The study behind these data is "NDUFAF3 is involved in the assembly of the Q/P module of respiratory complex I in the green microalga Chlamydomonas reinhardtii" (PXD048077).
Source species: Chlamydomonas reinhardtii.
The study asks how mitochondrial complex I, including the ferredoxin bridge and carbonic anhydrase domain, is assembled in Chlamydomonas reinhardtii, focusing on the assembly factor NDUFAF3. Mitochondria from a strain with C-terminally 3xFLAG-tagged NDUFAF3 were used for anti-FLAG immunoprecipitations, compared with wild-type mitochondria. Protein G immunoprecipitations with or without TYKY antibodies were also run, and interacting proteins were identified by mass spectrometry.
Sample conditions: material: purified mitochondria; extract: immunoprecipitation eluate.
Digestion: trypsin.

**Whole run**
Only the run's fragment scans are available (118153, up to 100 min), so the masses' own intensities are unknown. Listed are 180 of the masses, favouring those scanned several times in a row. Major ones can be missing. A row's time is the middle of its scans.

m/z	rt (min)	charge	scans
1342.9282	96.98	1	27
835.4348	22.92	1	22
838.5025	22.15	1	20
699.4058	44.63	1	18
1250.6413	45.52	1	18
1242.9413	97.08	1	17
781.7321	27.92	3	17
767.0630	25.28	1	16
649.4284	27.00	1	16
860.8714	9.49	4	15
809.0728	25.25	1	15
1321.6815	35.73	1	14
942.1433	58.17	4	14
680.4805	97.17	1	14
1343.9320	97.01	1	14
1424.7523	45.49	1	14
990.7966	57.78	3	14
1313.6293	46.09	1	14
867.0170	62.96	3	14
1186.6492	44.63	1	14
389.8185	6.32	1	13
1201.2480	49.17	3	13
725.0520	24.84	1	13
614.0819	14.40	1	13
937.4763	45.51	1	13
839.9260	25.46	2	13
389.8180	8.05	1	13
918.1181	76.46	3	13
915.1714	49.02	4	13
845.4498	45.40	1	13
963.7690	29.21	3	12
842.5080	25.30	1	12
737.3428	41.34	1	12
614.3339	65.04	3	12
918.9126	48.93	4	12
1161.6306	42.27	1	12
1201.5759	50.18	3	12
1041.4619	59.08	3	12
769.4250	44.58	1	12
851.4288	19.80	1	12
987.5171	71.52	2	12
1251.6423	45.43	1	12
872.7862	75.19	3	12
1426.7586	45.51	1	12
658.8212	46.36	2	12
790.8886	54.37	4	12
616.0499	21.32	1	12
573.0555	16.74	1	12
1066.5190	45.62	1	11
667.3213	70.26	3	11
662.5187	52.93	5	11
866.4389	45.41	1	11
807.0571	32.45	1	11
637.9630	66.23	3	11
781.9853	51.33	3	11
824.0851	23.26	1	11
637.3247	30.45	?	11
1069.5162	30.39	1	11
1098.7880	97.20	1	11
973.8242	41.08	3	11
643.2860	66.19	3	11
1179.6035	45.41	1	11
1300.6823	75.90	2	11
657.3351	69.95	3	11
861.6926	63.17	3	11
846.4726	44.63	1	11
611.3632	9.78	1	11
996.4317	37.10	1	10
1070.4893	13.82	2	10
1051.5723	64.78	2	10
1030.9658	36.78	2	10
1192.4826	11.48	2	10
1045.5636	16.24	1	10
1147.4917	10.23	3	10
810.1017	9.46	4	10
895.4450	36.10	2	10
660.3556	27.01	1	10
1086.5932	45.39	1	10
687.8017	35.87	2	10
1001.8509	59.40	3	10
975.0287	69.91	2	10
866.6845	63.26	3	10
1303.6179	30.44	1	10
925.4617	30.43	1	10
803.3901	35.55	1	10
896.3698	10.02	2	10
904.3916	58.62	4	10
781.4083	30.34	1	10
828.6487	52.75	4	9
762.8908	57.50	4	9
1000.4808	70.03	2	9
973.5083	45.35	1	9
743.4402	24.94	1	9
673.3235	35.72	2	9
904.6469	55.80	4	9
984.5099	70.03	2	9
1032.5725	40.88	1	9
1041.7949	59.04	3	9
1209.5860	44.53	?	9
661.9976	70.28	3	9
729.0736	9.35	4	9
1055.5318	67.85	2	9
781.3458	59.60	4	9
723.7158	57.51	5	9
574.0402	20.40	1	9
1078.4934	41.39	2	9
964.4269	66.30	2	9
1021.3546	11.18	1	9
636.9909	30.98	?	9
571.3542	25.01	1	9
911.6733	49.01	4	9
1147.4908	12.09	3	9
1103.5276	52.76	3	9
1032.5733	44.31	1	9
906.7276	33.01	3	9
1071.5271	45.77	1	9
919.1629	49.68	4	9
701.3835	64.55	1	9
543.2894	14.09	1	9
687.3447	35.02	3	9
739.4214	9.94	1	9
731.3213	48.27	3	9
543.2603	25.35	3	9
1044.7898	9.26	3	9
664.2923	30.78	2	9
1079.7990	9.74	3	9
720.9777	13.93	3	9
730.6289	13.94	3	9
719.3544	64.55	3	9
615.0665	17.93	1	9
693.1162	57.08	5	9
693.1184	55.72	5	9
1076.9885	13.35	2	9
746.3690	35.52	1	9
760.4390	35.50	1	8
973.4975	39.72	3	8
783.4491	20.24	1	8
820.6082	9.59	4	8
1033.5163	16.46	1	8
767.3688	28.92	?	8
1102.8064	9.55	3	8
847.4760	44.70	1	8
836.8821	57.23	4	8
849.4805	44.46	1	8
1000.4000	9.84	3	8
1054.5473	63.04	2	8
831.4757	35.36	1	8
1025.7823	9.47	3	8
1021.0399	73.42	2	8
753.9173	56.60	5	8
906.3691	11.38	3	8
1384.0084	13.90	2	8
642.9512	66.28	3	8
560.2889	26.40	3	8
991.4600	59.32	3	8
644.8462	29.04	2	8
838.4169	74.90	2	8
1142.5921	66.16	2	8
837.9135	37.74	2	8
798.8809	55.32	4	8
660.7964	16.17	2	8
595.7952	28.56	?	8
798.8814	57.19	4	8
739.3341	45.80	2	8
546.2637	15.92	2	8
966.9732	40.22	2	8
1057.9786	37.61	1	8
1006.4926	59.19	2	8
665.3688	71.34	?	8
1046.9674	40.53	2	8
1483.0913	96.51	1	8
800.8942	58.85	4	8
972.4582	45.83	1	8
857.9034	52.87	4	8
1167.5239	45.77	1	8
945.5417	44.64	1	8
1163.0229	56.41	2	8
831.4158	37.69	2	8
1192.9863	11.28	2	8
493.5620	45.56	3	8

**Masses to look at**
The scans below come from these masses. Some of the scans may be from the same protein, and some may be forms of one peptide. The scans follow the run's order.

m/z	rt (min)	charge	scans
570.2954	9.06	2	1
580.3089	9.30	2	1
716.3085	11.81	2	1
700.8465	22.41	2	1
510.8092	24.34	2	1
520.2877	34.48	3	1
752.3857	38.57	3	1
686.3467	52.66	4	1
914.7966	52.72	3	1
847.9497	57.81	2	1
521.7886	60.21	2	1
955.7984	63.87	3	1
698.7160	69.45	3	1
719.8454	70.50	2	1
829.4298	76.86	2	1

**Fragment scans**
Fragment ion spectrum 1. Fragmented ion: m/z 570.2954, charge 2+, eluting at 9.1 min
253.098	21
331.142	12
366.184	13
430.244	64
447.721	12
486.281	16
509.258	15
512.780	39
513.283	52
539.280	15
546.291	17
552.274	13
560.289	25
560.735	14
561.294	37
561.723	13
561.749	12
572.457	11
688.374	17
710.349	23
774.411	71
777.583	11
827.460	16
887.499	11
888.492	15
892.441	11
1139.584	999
Labelled peaks: y4 430.244 | y7 774.411 | y8 887.499 | y9(2+) 512.780 | b2 253.098 | b3 366.184 | b6 710.349 | parent-18(2+) 561.294 | parent 1139.584
Call: DHLSKEPGTR
Probability correct: 90%

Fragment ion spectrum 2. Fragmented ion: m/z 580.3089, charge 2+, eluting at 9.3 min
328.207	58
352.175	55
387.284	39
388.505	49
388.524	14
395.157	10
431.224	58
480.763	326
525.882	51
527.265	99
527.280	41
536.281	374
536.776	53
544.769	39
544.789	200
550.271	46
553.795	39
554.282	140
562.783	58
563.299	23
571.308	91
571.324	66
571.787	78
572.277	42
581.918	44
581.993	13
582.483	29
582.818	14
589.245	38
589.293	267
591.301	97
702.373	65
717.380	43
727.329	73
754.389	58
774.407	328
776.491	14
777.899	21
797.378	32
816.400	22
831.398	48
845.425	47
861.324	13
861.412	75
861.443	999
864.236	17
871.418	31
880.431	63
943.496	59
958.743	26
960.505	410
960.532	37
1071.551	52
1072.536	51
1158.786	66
Labelled peaks: y5 589.293 | y6 717.380 | y7 774.407 | y8 861.443 | y8(2+) 431.224 | y9 960.505 | y9(2+) 480.763 | y10(2+) 544.789 | b6 571.324 | y5-17 572.277 | y9-17 943.496 | y10-17 1071.551 | y10-17(2+) 536.281 | b8-18 797.378 | parent-18(2+) 571.308 | parent-17(2+) 571.787
Call: AQVSGKEDAVR
Probability correct: 99%

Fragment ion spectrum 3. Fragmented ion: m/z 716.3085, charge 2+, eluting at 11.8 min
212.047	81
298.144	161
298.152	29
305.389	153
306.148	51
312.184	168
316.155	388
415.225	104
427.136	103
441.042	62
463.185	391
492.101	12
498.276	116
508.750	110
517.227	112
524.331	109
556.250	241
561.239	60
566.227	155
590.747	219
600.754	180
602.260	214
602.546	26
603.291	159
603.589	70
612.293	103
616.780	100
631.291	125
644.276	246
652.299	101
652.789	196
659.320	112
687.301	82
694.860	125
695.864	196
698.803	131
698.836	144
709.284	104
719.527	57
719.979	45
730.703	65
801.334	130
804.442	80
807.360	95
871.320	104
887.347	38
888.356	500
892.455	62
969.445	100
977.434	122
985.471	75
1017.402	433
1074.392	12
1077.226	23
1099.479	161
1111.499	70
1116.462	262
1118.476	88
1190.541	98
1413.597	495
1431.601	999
Labelled peaks: y2 312.184 | y4 556.250 | y5 687.301 | y6 801.334 | y7 888.356 | y8 1017.402 | y9 1116.462 | b3 316.155 | b4 415.225 | b6 631.291 | y7-17 871.320 | b3-18 298.144
Call: ESVVESNMEN[Deamidated]HR
Probability correct: 95%

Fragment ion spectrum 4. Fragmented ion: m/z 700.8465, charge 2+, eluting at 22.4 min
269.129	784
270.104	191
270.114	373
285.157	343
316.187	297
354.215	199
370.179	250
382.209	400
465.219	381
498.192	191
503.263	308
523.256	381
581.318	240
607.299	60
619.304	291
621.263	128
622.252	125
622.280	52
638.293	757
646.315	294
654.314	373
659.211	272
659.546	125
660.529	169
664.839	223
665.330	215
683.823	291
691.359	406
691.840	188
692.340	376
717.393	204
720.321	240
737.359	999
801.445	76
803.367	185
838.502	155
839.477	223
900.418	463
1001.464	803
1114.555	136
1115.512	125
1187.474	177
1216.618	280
Labelled peaks: y4 523.256 | y5 638.293 | y6 737.359 | y7 900.418 | y8 1001.464 | y9 1114.555 | y5-17 621.263 | y6-17 720.321 | b3-18 269.129 | b3-17 270.104 | b4-18 382.209 | b6-18 646.315 | parent-18(2+) 691.840 | parent-17(2+) 692.340 | internal TLT 316.187
Call: GQTLTYVN[Deamidated]GYQR
Probability correct: 98%

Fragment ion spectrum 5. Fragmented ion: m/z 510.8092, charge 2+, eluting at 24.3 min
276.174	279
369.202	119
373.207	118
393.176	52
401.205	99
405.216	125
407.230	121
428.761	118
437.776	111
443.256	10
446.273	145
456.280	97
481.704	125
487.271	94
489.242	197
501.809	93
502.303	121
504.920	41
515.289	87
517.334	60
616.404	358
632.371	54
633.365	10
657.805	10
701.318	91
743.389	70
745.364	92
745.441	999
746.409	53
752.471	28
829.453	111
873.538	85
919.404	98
Labelled peaks: y5 517.334 | y6 616.404 | y7 745.441 | y8 873.538 | b2 276.174 | b3 405.216 | y8-17(2+) 428.761 | parent-18(2+) 501.809 | parent-17(2+) 502.303
Call: FKEVSALVK
Probability correct: 95%

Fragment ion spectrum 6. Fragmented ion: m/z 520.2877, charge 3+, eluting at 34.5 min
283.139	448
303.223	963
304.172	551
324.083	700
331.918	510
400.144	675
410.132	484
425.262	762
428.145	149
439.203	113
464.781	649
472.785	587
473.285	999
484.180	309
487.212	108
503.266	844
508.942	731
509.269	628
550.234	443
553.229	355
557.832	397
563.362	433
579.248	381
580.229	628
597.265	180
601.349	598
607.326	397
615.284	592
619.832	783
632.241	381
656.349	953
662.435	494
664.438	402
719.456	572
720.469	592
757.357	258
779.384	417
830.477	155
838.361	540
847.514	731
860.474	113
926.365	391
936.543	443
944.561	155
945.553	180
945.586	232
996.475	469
Labelled peaks: y4 563.362 | y5 662.435 | y6 719.456 | y7 847.514 | y8 944.561 | y8(2+) 472.785 | y10(2+) 557.832 | y11(2+) 601.349 | b6 615.284 | b10 996.475 | y7-17 830.477 | b4-17 428.145 | b5-18 484.180 | b6-18 597.265 | internal PQG 283.139
Call: QDNSGIPQGVFIKR
Probability correct: 99%

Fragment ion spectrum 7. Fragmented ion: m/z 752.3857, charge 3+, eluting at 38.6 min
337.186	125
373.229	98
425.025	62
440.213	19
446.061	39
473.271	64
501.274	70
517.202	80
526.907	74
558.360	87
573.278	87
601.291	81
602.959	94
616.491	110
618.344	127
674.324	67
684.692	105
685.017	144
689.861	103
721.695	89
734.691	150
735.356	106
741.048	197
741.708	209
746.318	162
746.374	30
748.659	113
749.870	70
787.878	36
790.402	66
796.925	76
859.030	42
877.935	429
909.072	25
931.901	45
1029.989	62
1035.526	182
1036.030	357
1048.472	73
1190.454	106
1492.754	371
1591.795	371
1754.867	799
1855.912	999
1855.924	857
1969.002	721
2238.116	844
Against scan 4, the neutral mass is about 854.46 Da heavier. Moved by the same mass: that scan's y5 to 1492.754 (y13 here), y6 to 1591.795 (y14 here), y7 to 1754.867 (y15 here), y8 to 1855.924 (y16 here), y9 to 1969.002 (y17 here).
Labelled peaks: y5 558.360 | y13 1492.754 | y14 1591.795 | y15 1754.867 | y15(2+) 877.935 | y16 1855.924 | y17 1969.002 | y18(2+) 1035.526 | b5 501.274 | a5 473.271 | parent-18(3+) 746.374 | y18(2+)+i 1036.030
Call: GQTLTYVN[Deamidated]GYQREDALAQVK
Probability correct: 65%
Other contenders: GQTLTYVNGYQ[Deamidated]REDALAQVK - 20%; something unlisted - 15%
Too few site-determining ions to place the modification firmly.

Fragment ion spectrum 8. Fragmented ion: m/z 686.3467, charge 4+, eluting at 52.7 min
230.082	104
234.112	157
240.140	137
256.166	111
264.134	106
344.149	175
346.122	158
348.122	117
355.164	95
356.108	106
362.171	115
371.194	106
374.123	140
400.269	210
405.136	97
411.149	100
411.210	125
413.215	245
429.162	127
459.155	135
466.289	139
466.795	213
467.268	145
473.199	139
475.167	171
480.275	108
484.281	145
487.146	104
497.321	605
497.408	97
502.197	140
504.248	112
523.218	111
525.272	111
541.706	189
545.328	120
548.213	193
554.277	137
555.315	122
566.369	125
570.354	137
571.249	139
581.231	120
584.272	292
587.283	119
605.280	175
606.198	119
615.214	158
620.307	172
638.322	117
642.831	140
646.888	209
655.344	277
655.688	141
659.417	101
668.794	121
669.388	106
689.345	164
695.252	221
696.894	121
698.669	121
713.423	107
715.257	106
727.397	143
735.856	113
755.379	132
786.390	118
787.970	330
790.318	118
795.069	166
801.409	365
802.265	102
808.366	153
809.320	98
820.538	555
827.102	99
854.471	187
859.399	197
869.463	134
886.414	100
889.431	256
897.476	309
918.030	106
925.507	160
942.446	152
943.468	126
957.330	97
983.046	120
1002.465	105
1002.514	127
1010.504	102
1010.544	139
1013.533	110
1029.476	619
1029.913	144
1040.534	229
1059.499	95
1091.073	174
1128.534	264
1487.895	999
Labelled peaks: y3 400.269 | y4 497.321 | y7 820.538 | y13 1487.895 | y14(2+) 787.970 | y17(3+) 655.344 | y8-18(2+) 466.289
Call: DNLGYTDEEMSPVDVKEPILPKPR
Probability correct: 90%

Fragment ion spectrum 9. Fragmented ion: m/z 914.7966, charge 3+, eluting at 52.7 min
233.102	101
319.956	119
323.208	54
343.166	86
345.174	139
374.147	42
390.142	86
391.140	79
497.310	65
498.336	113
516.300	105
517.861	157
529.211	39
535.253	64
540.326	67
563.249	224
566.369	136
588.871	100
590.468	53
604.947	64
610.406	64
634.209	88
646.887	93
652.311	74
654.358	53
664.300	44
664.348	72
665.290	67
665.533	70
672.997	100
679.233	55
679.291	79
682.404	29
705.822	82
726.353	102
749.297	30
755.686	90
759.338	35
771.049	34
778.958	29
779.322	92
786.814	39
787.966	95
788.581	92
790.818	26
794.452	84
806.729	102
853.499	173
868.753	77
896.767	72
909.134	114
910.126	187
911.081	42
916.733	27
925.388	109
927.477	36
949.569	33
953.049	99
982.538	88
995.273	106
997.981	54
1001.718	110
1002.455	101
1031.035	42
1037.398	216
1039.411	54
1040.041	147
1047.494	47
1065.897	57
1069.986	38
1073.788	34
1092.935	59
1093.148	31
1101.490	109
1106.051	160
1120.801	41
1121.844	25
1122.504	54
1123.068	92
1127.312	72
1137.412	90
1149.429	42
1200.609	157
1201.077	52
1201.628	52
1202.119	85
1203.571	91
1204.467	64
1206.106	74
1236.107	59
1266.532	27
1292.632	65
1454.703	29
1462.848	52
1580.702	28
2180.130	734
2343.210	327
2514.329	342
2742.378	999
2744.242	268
Labelled peaks: y4 497.310 | y5 610.406 | y8 949.569 | y10(2+) 588.871 | y14(2+) 787.966 | y15(2+) 853.499 | y17(2+) 982.538 | y18(2+) 1040.041 | y19 2180.130 | y20 2343.210 | y21(2+) 1200.609 | b3 343.166 | b5 563.249 | b6 664.300 | b7 779.322 | b9 1037.398 | b22(2+) 1236.107 | y14-18(2+) 778.958 | y18-18(2+) 1031.035 | a5 535.253 | parent-17(3+) 909.134 | parent 2742.378 | internal PKP 323.208
Call: DNLGYTDEEMSPVDVKEPILPKPR
Probability correct: 99%

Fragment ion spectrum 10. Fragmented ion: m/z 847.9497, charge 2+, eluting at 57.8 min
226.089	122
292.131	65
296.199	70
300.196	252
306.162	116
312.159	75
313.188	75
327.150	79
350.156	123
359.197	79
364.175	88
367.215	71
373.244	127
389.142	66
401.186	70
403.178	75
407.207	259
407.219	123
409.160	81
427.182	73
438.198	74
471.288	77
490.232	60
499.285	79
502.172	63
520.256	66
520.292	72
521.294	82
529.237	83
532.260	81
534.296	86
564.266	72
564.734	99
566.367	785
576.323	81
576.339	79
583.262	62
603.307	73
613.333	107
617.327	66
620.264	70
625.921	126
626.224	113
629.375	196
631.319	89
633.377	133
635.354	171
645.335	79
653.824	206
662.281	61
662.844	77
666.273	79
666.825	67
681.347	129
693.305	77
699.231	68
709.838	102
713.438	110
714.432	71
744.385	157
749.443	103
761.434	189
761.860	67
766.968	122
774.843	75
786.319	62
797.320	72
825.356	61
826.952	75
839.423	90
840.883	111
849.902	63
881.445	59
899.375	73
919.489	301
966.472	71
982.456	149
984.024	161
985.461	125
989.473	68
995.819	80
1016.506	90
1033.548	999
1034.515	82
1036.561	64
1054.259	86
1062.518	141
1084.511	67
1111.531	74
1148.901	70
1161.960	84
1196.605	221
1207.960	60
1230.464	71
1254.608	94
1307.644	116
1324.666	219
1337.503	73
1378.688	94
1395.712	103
Labelled peaks: y2 306.162 | y3 407.207 | y4 520.292 | y5 633.377 | y6 761.434 | y8 919.489 | y9 1033.548 | y10 1196.605 | y11 1324.666 | y11(2+) 662.844 | y12 1395.712 | b3 300.196 | b5 499.285 | b10 1062.518 | y9-17 1016.506 | y11-17 1307.644 | y11-18(2+) 653.824 | y12-17 1378.688 | b6-17 645.335 | parent-17(2+) 839.423 | internal IAQ 313.188
Call: SVIAQYNASQLITMR
Probability correct: 99%

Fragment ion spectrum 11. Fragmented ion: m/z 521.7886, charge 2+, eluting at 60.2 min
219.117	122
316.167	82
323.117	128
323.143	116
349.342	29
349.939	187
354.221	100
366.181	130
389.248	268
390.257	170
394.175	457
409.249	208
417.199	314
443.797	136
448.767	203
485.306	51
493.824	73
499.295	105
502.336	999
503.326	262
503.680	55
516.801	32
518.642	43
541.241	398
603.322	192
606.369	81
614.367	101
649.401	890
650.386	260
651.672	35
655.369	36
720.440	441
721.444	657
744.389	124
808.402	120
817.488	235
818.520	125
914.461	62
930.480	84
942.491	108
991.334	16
Labelled peaks: y3 389.248 | y4 502.336 | y5 649.401 | y6 720.440 | y7 817.488 | y7(2+) 409.249 | b4 394.175 | b5 541.241 | y4-17 485.306 | internal PAF 316.167
Call: [Gln->pyro-Glu]-QNPAFLTLR
Probability correct: 99%

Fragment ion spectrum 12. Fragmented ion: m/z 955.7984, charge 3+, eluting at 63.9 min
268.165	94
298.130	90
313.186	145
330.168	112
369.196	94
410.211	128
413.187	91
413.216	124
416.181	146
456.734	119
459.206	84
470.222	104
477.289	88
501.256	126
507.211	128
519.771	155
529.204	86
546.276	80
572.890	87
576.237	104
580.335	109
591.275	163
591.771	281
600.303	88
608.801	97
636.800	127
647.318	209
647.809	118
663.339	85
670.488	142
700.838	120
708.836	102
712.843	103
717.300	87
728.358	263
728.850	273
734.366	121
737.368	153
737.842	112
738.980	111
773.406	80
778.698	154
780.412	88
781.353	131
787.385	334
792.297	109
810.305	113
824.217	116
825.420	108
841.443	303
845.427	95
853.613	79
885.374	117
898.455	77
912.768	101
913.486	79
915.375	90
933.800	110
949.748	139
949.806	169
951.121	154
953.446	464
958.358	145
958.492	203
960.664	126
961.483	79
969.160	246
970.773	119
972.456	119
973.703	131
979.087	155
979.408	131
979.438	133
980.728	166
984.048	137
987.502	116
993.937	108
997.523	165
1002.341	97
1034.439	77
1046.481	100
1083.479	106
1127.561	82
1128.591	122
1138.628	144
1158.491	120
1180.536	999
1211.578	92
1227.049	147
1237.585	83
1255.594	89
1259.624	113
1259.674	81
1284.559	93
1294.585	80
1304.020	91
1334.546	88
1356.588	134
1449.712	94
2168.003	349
Labelled peaks: y6 663.339 | y10 1083.479 | y11 1180.536 | y12(2+) 647.318 | y14 1449.712 | b3 313.186 | b6 600.303 | b8 728.358 | b9 841.443 | b13 1127.561 | parent-18(3+) 949.806
Call: IAQATDGALASGAMGTGVLPASMMQDTATK
Probability correct: 90%

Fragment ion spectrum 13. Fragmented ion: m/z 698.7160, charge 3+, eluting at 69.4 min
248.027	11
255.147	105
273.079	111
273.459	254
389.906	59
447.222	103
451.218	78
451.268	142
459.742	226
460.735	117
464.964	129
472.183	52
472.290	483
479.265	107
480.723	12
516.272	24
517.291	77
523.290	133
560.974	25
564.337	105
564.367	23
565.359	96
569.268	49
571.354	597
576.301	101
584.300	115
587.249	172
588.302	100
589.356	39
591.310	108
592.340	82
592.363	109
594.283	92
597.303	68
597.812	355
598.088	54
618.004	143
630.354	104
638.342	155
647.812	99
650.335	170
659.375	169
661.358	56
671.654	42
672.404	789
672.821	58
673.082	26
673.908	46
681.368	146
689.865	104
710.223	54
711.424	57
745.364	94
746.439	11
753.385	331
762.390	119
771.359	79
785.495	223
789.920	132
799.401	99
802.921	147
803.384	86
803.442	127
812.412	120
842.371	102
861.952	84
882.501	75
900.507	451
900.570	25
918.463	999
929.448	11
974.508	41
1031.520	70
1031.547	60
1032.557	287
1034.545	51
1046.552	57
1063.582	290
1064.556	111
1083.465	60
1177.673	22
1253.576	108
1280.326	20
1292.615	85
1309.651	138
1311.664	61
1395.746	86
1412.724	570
Labelled peaks: y4 472.290 | y5 571.354 | y6 672.404 | y7 785.495 | y8 900.507 | y9 1063.582 | b4 479.265 | b5 592.340 | b8 918.463 | b8(2+) 459.742 | b9 1031.547 | b9(2+) 516.272 | b10(2+) 597.812 | b11 1309.651 | b13(2+) 762.390 | y2-17 255.147 | y8-18 882.501 | y9-17 1046.552 | y9-18(2+) 523.290 | b8-17(2+) 451.218 | b11-17 1292.615 | b13-18(2+) 753.385 | b14-18(2+) 802.921 | a4 451.268
Call: LLHDIDPNLYDLTVISPR
Probability correct: 99%

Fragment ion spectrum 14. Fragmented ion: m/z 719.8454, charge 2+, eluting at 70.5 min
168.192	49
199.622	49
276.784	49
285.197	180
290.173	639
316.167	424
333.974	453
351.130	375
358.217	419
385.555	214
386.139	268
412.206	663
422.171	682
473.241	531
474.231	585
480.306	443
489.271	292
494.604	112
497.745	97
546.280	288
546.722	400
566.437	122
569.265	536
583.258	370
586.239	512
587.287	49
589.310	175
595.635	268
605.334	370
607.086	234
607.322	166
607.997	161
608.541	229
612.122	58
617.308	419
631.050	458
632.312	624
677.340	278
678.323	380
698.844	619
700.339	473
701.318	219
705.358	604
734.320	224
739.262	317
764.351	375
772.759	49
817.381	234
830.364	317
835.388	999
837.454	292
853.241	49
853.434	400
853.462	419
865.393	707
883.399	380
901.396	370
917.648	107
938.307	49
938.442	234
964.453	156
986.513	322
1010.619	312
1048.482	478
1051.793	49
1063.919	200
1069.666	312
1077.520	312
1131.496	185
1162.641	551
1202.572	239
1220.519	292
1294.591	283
Labelled peaks: y3 290.173 | y8 853.434 | b6 586.239 | b8 830.364 | b9 901.396 | b10 1048.482 | y9-18 964.453 | b9-18 883.399 | b11-18 1131.496
Call: EGQAAEPFAFTASL
Probability correct: 90%

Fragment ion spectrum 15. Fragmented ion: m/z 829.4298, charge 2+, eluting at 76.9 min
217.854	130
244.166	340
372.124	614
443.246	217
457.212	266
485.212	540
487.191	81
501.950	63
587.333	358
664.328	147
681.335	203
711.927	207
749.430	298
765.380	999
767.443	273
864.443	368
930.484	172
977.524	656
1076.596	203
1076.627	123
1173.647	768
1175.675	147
Labelled peaks: y2 244.166 | y5 664.328 | y6 765.380 | y7 864.443 | y8 977.524 | y9 1076.596 | y10 1173.647 | y10(2+) 587.333 | b3 372.124 | b4 485.212 | b6 681.335 | a4 457.212
Call: C[Pyro-carbamidomethyl]LDIPVLVTEQYPK
Probability correct: 70%
Other contenders: something unlisted - 30%

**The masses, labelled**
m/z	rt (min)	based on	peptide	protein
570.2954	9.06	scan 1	DHLSKEPGTR	Mitochondrial NADH:ubiquinone oxidoreductase 18 kDa subunit (Q6UKY3)
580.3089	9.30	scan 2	AQVSGKEDAVR	RIB72 protein (Q8LKK4)
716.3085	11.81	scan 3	ESVVESNMEN[Deamidated]HR	RIB72 protein (Q8LKK4)
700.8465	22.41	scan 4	GQTLTYVN[Deamidated]GYQR	RIB72 protein (Q8LKK4)
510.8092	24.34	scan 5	FKEVSALVK	Isochorismatase-like domain-containing protein (A0A2K3DF63)
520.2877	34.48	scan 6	QDNSGIPQGVFIKR	RIB72 protein (Q8LKK4)
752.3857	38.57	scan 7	GQTLTYVN[Deamidated]GYQREDALAQVK (site uncertain)	RIB72 protein (Q8LKK4)
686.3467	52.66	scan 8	DNLGYTDEEMSPVDVKEPILPKPR	RIB72 protein (Q8LKK4)
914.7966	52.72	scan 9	DNLGYTDEEMSPVDVKEPILPKPR	RIB72 protein (Q8LKK4)
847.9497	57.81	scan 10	SVIAQYNASQLITMR	Prohibitin (A8I8V6)
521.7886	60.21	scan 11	[Gln->pyro-Glu]-QNPAFLTLR	Prohibitin (A8I8V6)
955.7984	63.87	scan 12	IAQATDGALASGAMGTGVLPASMMQDTATK	RIB72 protein (Q8LKK4)
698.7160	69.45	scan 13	LLHDIDPNLYDLTVISPR	NADH:ubiquinone reductase (non-electrogenic) (A0A2K3CWA6)
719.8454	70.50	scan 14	EGQAAEPFAFTASL	Isochorismatase-like domain-containing protein (A0A2K3DF63)
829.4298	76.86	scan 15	C[Pyro-carbamidomethyl]LDIPVLVTEQYPK (uncertain)	Isochorismatase-like domain-containing protein (A0A2K3DF63), if the peptide is right

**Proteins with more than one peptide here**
- Scans 2, 3, 4, 6, 7, 8, 9 and 12: 7 peptides of RIB72 protein (CHLRE_02g091700v5, Q8LKK4). These scans cover residues 30-49, 55-84, 104-115, 137-150, 381-404 and 564-574 of its 635 residues.
- Scans 5 and 14: 2 peptides of Isochorismatase-like domain-containing protein (CHLRE_09g403034v5, A0A2K3DF63). These scans cover residues 180-202 of its 202 residues. Scan 15 may belong here too.
- Scans 10 and 11: 2 peptides of Prohibitin (CHLRE_02g088000v5, A8I8V6). These scans cover residues 139-153 and 240-248 of its 307 residues.